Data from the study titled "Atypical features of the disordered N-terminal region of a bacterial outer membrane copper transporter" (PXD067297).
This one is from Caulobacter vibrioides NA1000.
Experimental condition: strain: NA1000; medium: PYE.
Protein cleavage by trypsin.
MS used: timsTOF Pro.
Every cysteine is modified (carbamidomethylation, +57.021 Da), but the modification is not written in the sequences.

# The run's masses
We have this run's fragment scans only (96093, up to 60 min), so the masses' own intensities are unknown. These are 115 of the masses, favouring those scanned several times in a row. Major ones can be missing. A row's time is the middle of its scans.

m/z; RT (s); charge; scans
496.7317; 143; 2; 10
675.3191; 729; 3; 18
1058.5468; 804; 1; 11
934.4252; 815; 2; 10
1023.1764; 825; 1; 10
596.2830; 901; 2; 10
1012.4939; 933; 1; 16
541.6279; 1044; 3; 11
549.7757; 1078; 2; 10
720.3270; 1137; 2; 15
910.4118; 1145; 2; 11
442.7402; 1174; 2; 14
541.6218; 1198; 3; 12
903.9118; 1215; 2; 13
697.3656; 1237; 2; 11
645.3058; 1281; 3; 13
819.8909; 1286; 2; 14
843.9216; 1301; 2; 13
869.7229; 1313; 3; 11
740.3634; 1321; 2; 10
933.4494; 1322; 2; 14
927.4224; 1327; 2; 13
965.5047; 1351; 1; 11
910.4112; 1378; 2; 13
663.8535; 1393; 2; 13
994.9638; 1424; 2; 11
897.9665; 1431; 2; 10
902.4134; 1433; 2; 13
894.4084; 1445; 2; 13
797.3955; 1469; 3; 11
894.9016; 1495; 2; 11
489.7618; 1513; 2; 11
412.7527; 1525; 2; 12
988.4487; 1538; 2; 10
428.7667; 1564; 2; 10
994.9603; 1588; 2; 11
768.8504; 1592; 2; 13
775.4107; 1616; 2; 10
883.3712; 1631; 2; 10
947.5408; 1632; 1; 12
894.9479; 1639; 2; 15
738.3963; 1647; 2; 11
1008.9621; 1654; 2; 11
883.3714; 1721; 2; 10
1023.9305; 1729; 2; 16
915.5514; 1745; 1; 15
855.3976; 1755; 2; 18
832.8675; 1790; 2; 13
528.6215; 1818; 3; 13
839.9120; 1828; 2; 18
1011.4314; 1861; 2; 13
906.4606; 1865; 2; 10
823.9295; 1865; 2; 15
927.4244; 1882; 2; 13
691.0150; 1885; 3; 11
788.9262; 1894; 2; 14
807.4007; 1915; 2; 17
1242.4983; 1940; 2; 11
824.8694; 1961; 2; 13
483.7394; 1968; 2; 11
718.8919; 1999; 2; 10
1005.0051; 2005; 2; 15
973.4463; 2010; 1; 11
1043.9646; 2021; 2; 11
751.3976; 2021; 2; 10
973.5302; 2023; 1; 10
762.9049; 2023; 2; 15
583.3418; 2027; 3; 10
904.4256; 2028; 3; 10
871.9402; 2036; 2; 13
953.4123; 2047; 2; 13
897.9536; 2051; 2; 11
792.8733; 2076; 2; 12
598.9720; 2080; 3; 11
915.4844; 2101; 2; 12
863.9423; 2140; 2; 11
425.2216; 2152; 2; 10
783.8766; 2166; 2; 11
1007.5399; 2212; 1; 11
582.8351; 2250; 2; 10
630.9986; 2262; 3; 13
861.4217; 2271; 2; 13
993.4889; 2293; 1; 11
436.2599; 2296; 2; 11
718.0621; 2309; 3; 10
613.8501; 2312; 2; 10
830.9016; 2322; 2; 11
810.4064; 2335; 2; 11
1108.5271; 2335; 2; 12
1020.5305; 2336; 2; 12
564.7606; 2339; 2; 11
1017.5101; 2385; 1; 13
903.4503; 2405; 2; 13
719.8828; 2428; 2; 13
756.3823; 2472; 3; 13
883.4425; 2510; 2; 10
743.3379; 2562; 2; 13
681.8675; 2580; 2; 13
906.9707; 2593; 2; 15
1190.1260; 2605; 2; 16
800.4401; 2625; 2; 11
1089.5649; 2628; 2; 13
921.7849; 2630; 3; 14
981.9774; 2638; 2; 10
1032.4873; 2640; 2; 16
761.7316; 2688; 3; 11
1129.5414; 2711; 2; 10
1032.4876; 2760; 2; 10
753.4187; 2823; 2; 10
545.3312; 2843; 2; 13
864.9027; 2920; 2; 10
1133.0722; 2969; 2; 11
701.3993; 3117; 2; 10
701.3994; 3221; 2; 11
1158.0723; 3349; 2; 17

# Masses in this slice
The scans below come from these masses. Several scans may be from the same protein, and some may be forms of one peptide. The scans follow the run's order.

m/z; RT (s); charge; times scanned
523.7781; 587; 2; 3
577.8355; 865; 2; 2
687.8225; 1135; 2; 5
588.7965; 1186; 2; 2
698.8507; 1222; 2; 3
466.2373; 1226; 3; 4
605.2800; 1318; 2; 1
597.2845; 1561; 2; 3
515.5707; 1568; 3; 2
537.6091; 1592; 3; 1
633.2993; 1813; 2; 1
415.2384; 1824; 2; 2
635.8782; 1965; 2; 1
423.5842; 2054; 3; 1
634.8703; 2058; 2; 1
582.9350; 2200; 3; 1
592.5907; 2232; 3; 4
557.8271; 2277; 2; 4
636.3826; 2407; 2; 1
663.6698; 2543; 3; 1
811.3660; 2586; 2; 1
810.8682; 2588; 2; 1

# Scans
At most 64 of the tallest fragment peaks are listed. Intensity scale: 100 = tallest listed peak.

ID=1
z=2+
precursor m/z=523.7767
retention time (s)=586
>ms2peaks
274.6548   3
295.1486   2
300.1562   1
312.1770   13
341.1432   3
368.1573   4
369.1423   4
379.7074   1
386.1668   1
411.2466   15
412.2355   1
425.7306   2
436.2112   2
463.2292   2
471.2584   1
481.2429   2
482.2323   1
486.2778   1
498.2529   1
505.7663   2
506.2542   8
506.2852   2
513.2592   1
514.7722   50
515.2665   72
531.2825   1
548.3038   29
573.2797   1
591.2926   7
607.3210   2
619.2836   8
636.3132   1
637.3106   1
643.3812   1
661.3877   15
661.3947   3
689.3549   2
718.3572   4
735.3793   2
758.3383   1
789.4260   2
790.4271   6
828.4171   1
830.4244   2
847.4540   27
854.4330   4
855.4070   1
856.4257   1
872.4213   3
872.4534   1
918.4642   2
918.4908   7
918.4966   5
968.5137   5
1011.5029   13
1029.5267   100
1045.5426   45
Call: QAGELHVHR
Reliability: high, 99%
Lower-ranked matches: nothing close
Matched peaks: 274.65 y4 2+ | 295.15 y2-NH3 | 300.16 int(GEL) | 312.18 y2 | 368.16 b4-H2O | 369.14 b4-NH3 | 386.17 b4 | 411.25 y3 | 481.24 b5-H2O | 514.77 parent-H2O 2+ | 515.27 parent-NH3 2+ | 531.28 y4-NH3 | 548.30 y4 | 619.28 b6-NH3 | 636.31 b6 | 661.39 y5 | 718.36 b7-NH3 | 735.38 b7 | 790.43 y6 | 830.42 y7-NH3 | 847.45 y7 | 854.43 b8-H2O | 855.41 b8-NH3 | 918.49 y8

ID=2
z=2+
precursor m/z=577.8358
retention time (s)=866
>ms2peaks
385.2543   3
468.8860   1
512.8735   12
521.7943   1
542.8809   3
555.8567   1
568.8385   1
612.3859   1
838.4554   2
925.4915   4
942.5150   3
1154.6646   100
Call: LVSGGEARPIR
Reliability: fairly high, 90%
Lower-ranked matches: nothing close
Matched peaks: 385.25 y3 | 568.84 parent-H2O 2+ | 612.39 y5 | 838.46 y8-NH3 | 925.49 y9-NH3 | 942.52 y9 | 1154.66 parent

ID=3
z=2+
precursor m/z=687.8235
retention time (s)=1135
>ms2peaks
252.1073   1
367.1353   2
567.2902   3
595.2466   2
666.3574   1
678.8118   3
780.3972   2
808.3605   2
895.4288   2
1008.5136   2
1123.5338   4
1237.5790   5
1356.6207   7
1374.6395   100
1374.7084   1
Call: HNDLDNVGYTAR
Reliability: high, 99%
Lower-ranked matches: nothing close
Matched peaks: 252.11 b2 | 367.14 b3 | 567.29 y5 | 595.25 b5 | 666.36 y6 | 678.81 parent-H2O 2+ | 780.40 y7 | 808.36 b7 | 895.43 y8 | 1008.51 y9 | 1123.53 y10 | 1237.58 y11 | 1374.64 parent

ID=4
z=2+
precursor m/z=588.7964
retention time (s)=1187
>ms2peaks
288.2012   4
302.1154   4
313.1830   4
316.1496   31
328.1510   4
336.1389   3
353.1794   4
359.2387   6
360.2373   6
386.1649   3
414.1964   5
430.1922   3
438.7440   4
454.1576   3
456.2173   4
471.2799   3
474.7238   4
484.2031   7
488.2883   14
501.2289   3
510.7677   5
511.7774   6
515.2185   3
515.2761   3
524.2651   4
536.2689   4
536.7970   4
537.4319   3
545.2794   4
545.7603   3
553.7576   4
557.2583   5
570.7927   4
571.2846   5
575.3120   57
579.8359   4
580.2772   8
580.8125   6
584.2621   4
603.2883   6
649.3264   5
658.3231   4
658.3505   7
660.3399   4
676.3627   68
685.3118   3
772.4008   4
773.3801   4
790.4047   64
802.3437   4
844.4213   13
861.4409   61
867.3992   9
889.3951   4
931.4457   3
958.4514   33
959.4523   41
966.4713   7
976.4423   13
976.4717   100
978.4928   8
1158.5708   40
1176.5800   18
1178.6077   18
Call: VTDGGDGTSVLR
Reliability: fairly high, 90%
Lower-ranked matches: nothing close
Matched peaks: 288.20 y2 | 316.15 b3 | 430.19 b5 | 580.28 parent-NH3 2+ | 844.42 y9-NH3 | 861.44 y9 | 889.40 b10 | 958.45 y10-H2O | 959.45 y10-NH3 | 976.47 y10 | 1176.58 parent

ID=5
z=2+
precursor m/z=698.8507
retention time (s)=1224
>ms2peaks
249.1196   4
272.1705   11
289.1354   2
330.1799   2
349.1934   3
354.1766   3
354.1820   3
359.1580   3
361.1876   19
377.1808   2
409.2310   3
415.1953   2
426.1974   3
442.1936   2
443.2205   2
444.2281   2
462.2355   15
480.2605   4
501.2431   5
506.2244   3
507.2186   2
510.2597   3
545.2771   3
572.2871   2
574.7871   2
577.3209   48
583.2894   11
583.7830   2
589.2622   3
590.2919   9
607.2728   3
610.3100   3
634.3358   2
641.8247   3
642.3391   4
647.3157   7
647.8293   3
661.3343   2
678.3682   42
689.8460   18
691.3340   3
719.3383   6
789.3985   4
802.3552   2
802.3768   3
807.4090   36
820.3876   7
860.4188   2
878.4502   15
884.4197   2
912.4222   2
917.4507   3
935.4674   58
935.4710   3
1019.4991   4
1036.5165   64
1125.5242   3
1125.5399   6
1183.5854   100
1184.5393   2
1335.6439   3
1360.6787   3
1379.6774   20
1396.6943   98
Call: NVFTGAETPAHPR
Reliability: high, 99%
Lower-ranked matches: nothing close
Matched peaks: 272.17 y2 | 359.16 int(TGAE) | 361.19 b3 | 377.18 int(FTGA) | 409.23 y3 | 444.23 b4-H2O | 462.24 b4 | 480.26 y4 | 501.24 b5-H2O | 572.29 b6-H2O | 577.32 y5 | 583.29 y11-H2O 2+ | 583.78 y11-NH3 2+ | 590.29 b6 | 641.82 y12 2+ | 661.33 y6-NH3 | 678.37 y6 | 689.85 parent-H2O 2+ | 719.34 b7 | 789.40 y7-H2O | 802.38 b8-H2O | 807.41 y7 | 820.39 b8 | 878.45 y8 | 935.47 y9 | 1019.50 y10-NH3 | 1036.52 y10 | 1125.54 b11 | 1183.59 y11 | 1396.69 parent

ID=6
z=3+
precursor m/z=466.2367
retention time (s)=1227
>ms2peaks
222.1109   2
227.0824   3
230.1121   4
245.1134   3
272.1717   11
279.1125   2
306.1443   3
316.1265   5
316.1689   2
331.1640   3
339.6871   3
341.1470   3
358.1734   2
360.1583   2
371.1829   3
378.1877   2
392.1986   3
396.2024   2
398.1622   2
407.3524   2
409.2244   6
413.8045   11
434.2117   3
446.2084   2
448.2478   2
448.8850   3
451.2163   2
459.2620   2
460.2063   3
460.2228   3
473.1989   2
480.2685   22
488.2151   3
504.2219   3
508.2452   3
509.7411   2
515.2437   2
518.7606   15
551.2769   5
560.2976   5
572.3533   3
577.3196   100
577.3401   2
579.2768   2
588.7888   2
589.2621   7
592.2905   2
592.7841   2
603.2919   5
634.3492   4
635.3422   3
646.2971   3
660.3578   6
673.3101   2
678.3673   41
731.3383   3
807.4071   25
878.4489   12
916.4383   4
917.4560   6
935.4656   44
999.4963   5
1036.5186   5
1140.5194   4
The same neutral mass as scan 5, at another charge and at about the same time. Recurring here: that scan's y3, y4, y5, y6, y7, y8, y9 and y10.
Call: NVFTGAETPAHPR
Reliability: high, 99%
Lower-ranked matches: nothing close
Matched peaks: 230.11 int(TGA) | 272.17 y2 | 306.14 int(FTG) | 339.69 y6 2+ | 392.20 y3-NH3 | 409.22 y3 | 480.27 y4 | 518.76 y10 2+ | 560.30 y5-NH3 | 577.32 y5 | 592.29 y11 2+ | 603.29 b12-NH3 2+ | 660.36 y6-H2O | 678.37 y6 | 807.41 y7 | 878.45 y8 | 917.46 y9-H2O | 935.47 y9 | 1036.52 y10

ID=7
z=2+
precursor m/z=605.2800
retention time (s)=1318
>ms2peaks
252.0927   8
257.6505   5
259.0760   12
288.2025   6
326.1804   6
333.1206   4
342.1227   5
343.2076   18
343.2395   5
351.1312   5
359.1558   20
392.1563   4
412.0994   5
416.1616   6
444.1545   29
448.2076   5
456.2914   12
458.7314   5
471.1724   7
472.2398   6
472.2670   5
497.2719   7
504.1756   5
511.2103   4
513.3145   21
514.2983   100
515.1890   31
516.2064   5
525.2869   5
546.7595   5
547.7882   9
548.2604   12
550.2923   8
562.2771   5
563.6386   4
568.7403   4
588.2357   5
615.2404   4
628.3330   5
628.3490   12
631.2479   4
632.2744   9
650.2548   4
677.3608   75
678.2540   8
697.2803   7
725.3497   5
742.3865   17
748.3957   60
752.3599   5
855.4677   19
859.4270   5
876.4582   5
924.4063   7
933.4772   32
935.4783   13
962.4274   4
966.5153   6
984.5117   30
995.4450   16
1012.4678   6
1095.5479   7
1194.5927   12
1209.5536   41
Call: EM[+15.9949]GQAYPELR
Reliability: high, 99%
Lower-ranked matches: nothing close
Matched peaks: 259.08 b2-H2O | 288.20 y2 | 333.12 int(M[+15.9949]GQ) | 444.15 b4-H2O | 458.73 y8-NH3 2+ | 497.27 y4-NH3 | 514.30 y4 | 515.19 b5-H2O | 677.36 y5 | 678.25 b6-H2O | 748.40 y6 | 859.43 y7-NH3 | 876.46 y7 | 933.48 y8 | 1209.55 parent

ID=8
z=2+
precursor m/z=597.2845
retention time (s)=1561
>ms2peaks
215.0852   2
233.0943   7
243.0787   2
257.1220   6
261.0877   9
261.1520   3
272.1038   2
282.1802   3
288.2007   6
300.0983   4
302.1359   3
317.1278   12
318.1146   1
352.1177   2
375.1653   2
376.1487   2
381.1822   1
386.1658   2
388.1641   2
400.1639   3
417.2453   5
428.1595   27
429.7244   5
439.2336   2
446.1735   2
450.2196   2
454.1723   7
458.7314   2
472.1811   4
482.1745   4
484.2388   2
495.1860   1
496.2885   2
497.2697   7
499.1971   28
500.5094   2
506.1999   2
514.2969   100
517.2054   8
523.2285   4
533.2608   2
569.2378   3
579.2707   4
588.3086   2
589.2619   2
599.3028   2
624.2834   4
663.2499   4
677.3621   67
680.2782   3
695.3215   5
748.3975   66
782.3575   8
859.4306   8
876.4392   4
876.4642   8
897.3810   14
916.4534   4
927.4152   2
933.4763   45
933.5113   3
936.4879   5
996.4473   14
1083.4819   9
Compared with scan 7, the neutral mass is about 15.99 Da lighter. Recurring here: scan 7's y2, y4, y5, y6, y7 and y8.
Call: EMGQAYPELR
Reliability: high, 99%
Lower-ranked matches: nothing close
Matched peaks: 233.09 a2 | 243.08 b2-H2O | 257.12 int(GQA) | 261.09 b2 | 288.20 y2 | 300.10 b3-H2O | 317.13 int(MGQ) | 318.11 b3 | 388.16 int(MGQA) | 417.25 y3 | 428.16 b4-H2O | 429.72 y7-H2O 2+ | 446.17 b4 | 458.73 y8-NH3 2+ | 496.29 y4-H2O | 497.27 y4-NH3 | 499.20 b5-H2O | 514.30 y4 | 517.21 b5 | 663.25 b6-NH3 | 677.36 y5 | 680.28 b6 | 748.40 y6 | 859.43 y7-NH3 | 876.46 y7 | 916.45 y8-NH3 | 933.48 y8

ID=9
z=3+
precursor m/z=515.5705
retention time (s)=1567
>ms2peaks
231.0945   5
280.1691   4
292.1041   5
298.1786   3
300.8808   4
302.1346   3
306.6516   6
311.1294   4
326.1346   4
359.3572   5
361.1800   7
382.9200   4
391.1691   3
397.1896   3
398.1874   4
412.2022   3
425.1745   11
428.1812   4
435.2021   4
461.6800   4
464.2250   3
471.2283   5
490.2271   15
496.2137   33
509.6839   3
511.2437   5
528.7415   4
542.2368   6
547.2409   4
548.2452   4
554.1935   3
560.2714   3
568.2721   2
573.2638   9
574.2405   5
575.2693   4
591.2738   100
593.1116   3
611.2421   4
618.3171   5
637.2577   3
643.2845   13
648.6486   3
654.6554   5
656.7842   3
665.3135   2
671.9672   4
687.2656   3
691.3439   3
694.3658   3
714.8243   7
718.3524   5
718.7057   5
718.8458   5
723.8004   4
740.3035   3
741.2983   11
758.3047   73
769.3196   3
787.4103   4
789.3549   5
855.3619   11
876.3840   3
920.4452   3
Call: DTHAAFDPVTEADR
Reliability: high, 99%
Lower-ranked matches: nothing close
Matched peaks: 302.13 int(TEA) | 361.18 y3 | 425.17 b4 | 428.18 b8 2+ | 490.23 y4 | 496.21 b5 | 573.26 y5-H2O | 574.24 y5-NH3 | 591.27 y5 | 643.28 b6 | 740.30 b7-H2O | 758.30 b7 | 855.36 b8

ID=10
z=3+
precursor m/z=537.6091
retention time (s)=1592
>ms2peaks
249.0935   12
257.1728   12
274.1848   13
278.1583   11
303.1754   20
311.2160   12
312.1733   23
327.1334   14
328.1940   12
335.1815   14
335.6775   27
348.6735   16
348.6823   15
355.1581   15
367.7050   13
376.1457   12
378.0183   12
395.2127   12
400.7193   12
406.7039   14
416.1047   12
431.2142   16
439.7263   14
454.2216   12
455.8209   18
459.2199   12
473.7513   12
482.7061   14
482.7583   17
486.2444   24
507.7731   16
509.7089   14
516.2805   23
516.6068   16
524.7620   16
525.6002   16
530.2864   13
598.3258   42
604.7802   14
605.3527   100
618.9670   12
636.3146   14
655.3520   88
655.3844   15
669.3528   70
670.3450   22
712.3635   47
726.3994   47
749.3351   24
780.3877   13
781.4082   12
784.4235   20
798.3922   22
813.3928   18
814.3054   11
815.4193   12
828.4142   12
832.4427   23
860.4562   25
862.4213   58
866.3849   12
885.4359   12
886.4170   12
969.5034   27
Call: HAYLLGASEPLM[+15.9949]HR
Reliability: high, 99%
Lower-ranked matches: nothing close
Matched peaks: 312.17 y2 | 335.18 y5 2+ | 459.22 y3 | 516.28 parent-CH4SO 3+ | 598.33 b5 | 605.35 y5-CH4SO | 655.35 b6 | 669.35 y5 | 726.40 b7 | 780.39 y6-H2O | 798.39 y6 | 885.44 y7

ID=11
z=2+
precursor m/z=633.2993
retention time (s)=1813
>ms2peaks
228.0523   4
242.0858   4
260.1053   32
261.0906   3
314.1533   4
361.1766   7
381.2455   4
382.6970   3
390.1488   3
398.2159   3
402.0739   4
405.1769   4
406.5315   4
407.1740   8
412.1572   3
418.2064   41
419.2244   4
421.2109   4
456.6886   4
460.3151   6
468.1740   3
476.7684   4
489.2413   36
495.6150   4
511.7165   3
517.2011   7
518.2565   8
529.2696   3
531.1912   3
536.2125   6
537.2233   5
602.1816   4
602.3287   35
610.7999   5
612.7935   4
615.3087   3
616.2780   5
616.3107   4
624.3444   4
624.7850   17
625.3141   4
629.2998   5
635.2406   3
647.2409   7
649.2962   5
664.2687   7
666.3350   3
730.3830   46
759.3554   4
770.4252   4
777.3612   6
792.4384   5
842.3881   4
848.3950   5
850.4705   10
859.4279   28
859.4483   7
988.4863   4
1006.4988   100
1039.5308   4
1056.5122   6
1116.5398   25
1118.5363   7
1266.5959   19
Call: MQFEQLAGGER
Reliability: high, 99%
Lower-ranked matches: nothing close
Matched peaks: 260.11 b2 | 361.18 y3 | 390.15 b3-NH3 | 405.18 int(QFE) | 407.17 b3 | 418.21 y4 | 421.21 y8-H2O 2+ | 489.24 y5 | 518.26 int(FEQL) | 536.21 b4 | 602.33 y6 | 624.79 parent-NH3 2+ | 647.24 b5-NH3 | 664.27 b5 | 730.38 y7 | 759.36 b6-H2O | 777.36 b6 | 842.39 y8-NH3 | 848.40 b7 | 859.43 y8 | 988.49 y9-H2O | 1006.50 y9 | 1116.54 y10-H2O

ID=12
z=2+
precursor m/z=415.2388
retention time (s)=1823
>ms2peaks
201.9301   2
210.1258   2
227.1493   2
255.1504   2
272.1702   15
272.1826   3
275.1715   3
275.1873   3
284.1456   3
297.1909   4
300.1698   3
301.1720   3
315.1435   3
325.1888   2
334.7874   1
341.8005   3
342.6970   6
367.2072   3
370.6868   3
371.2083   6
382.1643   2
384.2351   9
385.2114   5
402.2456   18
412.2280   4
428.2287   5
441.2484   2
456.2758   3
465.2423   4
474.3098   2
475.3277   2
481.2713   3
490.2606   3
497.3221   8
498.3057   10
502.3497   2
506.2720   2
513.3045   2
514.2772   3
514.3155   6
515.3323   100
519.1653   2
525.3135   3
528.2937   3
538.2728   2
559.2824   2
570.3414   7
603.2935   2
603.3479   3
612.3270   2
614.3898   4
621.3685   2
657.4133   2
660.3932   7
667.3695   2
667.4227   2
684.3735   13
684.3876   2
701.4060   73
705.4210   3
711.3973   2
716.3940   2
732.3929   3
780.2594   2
Call: GAWLQVR
Reliability: fairly high, 85%
Lower-ranked matches: something else [very low, 15%]
Matched peaks: 300.17 int(WL) | 315.14 b3 | 342.70 y5-NH3 2+ | 371.21 int(AWL) | 384.24 y3-H2O | 402.25 y3 | 428.23 b4 | 497.32 y4-H2O | 498.31 y4-NH3 | 515.33 y4 | 538.27 b5-H2O | 684.39 y5-NH3 | 701.41 y5

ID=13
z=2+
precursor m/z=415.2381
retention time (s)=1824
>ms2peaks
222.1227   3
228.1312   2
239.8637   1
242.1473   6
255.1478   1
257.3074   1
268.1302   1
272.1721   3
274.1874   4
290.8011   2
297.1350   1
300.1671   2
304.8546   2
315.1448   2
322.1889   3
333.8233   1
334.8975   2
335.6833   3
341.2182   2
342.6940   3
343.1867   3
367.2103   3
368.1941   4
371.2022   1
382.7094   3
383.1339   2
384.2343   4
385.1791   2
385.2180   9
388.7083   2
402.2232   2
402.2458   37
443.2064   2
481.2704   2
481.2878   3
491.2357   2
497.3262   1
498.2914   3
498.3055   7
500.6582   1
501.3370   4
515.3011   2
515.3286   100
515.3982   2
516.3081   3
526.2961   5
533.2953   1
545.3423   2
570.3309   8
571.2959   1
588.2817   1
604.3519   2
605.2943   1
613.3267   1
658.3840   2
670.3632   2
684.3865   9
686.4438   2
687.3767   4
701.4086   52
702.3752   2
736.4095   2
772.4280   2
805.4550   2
Same precursor as scan 12 and at about the same time. Recurring here: that scan's b3, y3, y4 and y5.
Call: GAWLQVR
Reliability: high, 99%
Lower-ranked matches: nothing close
Matched peaks: 242.15 int(LQ) | 274.19 y2 | 297.14 b3-H2O | 315.14 b3 | 341.22 int(LQV) | 342.69 y5-NH3 2+ | 384.23 y3-H2O | 385.22 y3-NH3 | 402.25 y3 | 498.31 y4-NH3 | 515.33 y4 | 684.39 y5-NH3 | 701.41 y5

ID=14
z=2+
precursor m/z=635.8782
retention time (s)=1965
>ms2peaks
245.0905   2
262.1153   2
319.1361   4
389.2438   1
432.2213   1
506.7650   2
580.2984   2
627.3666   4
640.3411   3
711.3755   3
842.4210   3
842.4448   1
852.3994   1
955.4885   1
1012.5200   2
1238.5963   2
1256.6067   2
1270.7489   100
Call: RAEALIVETLR
Reliability: low, 60%
Lower-ranked matches: something else [low, 40%]
Matched peaks: 389.24 y3 | 627.37 parent-NH3 2+ | 1270.75 parent

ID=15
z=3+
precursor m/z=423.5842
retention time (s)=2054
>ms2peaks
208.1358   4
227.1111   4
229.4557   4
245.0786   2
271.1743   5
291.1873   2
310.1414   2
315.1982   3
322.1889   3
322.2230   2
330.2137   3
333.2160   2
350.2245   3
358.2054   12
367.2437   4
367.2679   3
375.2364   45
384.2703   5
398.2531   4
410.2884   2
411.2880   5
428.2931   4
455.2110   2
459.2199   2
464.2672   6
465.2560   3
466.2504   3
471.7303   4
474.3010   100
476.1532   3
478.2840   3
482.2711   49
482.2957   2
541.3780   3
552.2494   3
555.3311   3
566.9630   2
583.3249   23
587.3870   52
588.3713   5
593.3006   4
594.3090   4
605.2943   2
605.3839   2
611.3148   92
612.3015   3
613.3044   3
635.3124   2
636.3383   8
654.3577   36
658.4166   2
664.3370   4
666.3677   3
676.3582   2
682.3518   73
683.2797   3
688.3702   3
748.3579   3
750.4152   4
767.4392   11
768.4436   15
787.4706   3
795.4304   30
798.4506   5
Call: RPLDEALVSLR
Reliability: high, 99%
Lower-ranked matches: nothing close
Matched peaks: 245.08 int(DE) | 271.17 y2-NH3 | 350.22 b3-NH3 | 358.21 y3-NH3 | 367.24 b3 | 375.24 y3 | 455.21 int(PLDE) | 464.27 b4-H2O | 474.30 y4 | 482.27 b4 | 587.39 y5 | 593.30 b5-H2O | 611.31 b5 | 654.36 a6 | 658.42 y6 | 664.34 b6-H2O | 682.35 b6 | 767.44 a7 | 787.47 y7 | 795.43 b7

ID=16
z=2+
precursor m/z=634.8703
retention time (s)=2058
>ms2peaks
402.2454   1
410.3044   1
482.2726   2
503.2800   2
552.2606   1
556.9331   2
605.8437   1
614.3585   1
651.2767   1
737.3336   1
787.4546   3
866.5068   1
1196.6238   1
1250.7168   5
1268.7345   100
Call: RPLDEALVSLR
Reliability: low, 60%
Lower-ranked matches: something else [low, 40%]
Matched peaks: 482.27 b4 | 787.45 y7 | 1268.73 parent

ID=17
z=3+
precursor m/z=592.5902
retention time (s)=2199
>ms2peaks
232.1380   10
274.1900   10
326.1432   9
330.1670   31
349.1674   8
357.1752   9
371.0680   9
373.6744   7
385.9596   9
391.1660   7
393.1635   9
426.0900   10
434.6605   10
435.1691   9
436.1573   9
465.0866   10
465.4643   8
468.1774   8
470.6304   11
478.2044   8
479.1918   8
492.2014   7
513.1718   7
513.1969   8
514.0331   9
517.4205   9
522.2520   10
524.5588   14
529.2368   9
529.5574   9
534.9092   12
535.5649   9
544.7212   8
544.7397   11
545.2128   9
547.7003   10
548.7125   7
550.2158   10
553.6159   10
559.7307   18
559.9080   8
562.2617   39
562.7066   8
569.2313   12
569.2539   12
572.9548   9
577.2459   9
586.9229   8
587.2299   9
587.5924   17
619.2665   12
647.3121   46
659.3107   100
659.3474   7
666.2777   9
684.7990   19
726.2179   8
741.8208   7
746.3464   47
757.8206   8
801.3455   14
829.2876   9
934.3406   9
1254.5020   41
Call: SSSFLLADGVSPSNEGR with an iron(III) ion in place of three protons (+52.911 Da); the site is not settled
Reliability: low, 40%
Lower-ranked matches: something else [low, 60%]
Matched peaks: 232.14 y2 | 373.67 y7 2+ | 391.17 b4-H2O | 522.25 b5 | 562.26 y5 | 659.31 y6 | 746.35 y7 | 757.82 y14 2+ | 801.35 y15 2+ | 1254.50 y12

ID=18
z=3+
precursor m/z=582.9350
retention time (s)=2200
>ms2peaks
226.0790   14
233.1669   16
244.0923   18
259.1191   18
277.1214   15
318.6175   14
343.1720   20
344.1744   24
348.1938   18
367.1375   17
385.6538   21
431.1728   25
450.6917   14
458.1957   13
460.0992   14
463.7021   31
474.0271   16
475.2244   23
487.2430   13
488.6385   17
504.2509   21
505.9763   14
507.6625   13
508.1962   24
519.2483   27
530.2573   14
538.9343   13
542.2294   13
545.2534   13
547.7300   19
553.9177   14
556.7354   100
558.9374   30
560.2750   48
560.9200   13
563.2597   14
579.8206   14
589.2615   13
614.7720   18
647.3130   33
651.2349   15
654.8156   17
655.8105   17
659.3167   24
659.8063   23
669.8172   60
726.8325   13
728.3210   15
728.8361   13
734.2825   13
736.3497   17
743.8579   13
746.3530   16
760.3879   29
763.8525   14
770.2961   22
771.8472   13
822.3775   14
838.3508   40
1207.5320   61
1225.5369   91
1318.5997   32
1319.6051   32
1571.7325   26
Call: not identified

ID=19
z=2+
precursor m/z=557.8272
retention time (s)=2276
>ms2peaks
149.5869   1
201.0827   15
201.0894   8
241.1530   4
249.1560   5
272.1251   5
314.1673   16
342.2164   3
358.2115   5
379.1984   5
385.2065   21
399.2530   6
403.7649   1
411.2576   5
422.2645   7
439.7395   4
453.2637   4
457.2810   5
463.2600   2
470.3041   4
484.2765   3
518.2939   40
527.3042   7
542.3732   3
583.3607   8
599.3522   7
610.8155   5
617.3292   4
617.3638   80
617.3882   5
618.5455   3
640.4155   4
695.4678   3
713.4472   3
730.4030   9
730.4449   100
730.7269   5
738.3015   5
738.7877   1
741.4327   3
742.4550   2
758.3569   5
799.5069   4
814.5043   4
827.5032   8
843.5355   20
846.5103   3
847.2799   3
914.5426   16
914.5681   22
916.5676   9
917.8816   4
Call: AEALIVETLR
Reliability: high, 99%
Lower-ranked matches: nothing close
Matched peaks: 201.09 b2 | 272.13 b3 | 385.21 b4 | 422.26 y7 2+ | 518.29 y4 | 599.35 y5-H2O | 617.36 y5 | 730.44 y6 | 843.54 y7 | 914.57 y8

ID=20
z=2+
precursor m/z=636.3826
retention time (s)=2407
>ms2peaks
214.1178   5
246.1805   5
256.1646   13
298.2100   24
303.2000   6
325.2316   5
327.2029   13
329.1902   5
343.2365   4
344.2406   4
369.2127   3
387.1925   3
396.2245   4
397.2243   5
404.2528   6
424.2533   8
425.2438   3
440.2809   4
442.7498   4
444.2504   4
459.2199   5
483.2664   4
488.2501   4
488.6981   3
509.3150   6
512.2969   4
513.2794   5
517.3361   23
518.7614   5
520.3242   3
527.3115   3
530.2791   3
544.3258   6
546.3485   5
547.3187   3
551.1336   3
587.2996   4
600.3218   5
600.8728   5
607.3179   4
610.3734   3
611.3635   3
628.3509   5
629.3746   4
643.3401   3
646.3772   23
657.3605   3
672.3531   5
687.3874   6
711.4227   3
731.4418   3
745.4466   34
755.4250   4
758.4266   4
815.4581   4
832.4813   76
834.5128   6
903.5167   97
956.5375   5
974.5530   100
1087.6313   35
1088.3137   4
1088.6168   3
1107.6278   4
Call: ALIAASVELTGVK
Reliability: high, 99%
Lower-ranked matches: nothing close
Matched peaks: 246.18 y2 | 256.16 int(IAA) | 298.21 b3 | 303.20 y3 | 404.25 y4 | 440.28 b5 | 509.32 b6-H2O | 517.34 y5 | 527.31 b6 | 544.33 y11 2+ | 600.87 y12 2+ | 646.38 y6 | 745.45 y7 | 755.43 b8 | 815.46 y8-NH3 | 832.48 y8 | 903.52 y9 | 956.54 y10-H2O | 974.55 y10 | 1087.63 y11 | 1107.63 b12-H2O

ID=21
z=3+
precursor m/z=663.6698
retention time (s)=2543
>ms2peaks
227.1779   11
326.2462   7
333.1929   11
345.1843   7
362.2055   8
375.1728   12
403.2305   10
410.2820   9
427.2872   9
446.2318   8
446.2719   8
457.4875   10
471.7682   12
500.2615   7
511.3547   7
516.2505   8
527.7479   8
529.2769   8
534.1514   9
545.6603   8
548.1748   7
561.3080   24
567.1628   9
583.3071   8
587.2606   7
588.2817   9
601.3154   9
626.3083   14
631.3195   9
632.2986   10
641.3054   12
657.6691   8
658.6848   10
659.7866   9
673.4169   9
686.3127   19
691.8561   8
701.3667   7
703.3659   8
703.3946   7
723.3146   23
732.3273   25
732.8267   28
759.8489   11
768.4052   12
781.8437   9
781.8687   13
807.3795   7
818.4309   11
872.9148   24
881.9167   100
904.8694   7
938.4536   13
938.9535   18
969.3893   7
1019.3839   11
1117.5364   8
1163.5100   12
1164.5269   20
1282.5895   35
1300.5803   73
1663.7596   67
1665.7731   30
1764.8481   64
Call: LLVTVYHTDDEAADLWK
Reliability: high, 99%
Lower-ranked matches: nothing close
Matched peaks: 227.18 b2 | 326.25 b3 | 333.19 y2 | 427.29 b4 | 446.27 y3 | 561.31 y4 | 588.28 y15 3+ | 657.67 parent-H2O 3+ | 703.37 y6 | 723.31 y12-H2O 2+ | 732.33 y12 2+ | 732.83 y12 2+ M+1 | 781.87 y13 2+ | 872.91 y15-H2O 2+ | 881.92 y15 2+ | 938.45 y16 2+ | 938.95 y16 2+ M+1 | 1163.51 y10 | 1282.59 y11-H2O | 1300.58 y11 | 1663.76 y14

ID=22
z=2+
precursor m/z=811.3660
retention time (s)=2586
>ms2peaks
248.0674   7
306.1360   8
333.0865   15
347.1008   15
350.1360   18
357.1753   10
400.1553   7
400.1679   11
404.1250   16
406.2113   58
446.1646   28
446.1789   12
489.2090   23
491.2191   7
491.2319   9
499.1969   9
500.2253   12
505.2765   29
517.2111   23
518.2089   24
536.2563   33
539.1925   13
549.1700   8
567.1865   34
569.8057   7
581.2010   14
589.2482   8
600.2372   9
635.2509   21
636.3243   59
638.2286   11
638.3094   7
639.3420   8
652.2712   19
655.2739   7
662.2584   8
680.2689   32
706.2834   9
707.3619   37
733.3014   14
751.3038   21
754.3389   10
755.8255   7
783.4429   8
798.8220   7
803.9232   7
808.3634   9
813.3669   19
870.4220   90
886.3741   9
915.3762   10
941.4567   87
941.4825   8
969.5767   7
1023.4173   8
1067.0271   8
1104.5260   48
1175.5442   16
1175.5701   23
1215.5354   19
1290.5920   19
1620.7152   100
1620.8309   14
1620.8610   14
Call: LGCDAYAYAMVAMGK via the M+1 peak
Reliability: high, 99%
Lower-ranked matches: nothing close
Matched peaks: 333.09 int(GCD) | 347.10 int(CDA) | 350.14 int(DAY) | 404.13 int(GCDA) | 406.21 y4 | 446.16 b4 | 499.20 b5-H2O | 505.28 y5 | 517.21 b5 | 636.32 y6 | 662.26 b6-H2O | 680.27 b6 | 707.36 y7 | 733.30 b7-H2O | 751.30 b7 | 870.42 y8 | 941.46 y9 | 1104.53 y10 | 1175.57 y11 | 1215.54 b11 | 1290.59 y12 | 1620.72 parent

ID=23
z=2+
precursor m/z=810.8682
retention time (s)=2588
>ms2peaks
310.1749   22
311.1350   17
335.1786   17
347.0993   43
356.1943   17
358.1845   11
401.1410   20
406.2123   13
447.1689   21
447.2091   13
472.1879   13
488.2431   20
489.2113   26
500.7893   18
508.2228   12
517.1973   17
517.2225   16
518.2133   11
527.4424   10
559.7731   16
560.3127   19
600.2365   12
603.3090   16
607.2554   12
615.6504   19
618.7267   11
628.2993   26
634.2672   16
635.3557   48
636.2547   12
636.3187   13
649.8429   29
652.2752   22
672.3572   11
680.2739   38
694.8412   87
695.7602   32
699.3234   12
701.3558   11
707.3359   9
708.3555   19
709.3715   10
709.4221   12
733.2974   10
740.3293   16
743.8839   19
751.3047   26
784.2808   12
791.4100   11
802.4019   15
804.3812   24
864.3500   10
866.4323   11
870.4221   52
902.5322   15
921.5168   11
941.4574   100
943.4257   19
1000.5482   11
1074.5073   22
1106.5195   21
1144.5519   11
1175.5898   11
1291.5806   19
Call: LGCDAYAYAMVAMGK
Reliability: fairly high, 90%
Lower-ranked matches: nothing close
Matched peaks: 335.18 y3 | 347.10 int(CDA) | 406.21 y4 | 489.21 a5 | 517.20 b5 | 636.32 y6 | 652.28 a6 | 680.27 b6 | 733.30 b7-H2O | 751.30 b7 | 870.42 y8 | 941.46 y9

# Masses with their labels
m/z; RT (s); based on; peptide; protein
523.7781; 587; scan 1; QAGELHVHR; alaS
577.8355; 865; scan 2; LVSGGEARPIR; Histidinol-phosphatase (A0A0H3CA67)
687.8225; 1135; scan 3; HNDLDNVGYTAR; alaS
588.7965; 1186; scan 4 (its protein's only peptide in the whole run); VTDGGDGTSVLR; Ligand-gated channel (A0A258DCB9) (rests on one peptide)
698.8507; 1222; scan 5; NVFTGAETPAHPR; alaS
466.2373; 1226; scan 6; NVFTGAETPAHPR; alaS
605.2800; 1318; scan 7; EM[+15.9949]GQAYPELR; alaS
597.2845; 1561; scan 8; EMGQAYPELR; alaS
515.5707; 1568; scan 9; DTHAAFDPVTEADR; Histidinol-phosphatase (A0A0H3CA67)
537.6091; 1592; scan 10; HAYLLGASEPLM[+15.9949]HR; alaS
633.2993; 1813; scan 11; MQFEQLAGGER; alaS
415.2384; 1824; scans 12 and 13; GAWLQVR; Histidinol-phosphatase (A0A0H3CA67)
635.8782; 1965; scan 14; RAEALIVETLR (uncertain); alaS, if the peptide is right
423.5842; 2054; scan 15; RPLDEALVSLR; Histidinol-phosphatase (A0A0H3CA67)
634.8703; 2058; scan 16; RPLDEALVSLR (uncertain); Histidinol-phosphatase (A0A0H3CA67), if the peptide is right
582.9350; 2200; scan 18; unknown; -
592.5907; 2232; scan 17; SSSFLLADGVSPSNEGR with an iron(III) ion in place of three protons (+52.911 Da); the site is not settled (only a guess); alaS, if the peptide is right
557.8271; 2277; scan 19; AEALIVETLR; alaS
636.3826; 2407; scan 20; ALIAASVELTGVK; alaS
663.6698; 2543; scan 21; LLVTVYHTDDEAADLWK; alaS
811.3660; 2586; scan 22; LGCDAYAYAMVAMGK via the M+1 peak; Histidinol-phosphatase (A0A0H3CA67)
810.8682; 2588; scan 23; LGCDAYAYAMVAMGK; Histidinol-phosphatase (A0A0H3CA67)

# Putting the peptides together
- Scans 1, 3, 5, 6, 7, 8, 10, 11, 19, 20 and 21: 9 peptides of Alanine--tRNA ligase (alaS, Q9A5C1). These scans cover residues 48-60, 74-85, 125-141, 207-217, 252-264, 312-325, 333-342, 344-353 and 526-534 of its 880 residues. Scans 14 and 17 may belong here too.
- Scans 2, 9, 12, 13, 15, 22 and 23: 5 peptides of Histidinol-phosphatase (CCNA_02335, A0A0H3CA67). These scans cover residues 48-61, 149-159, 186-192, 200-214 and 264-274 of its 278 residues. Scan 16 may belong here too.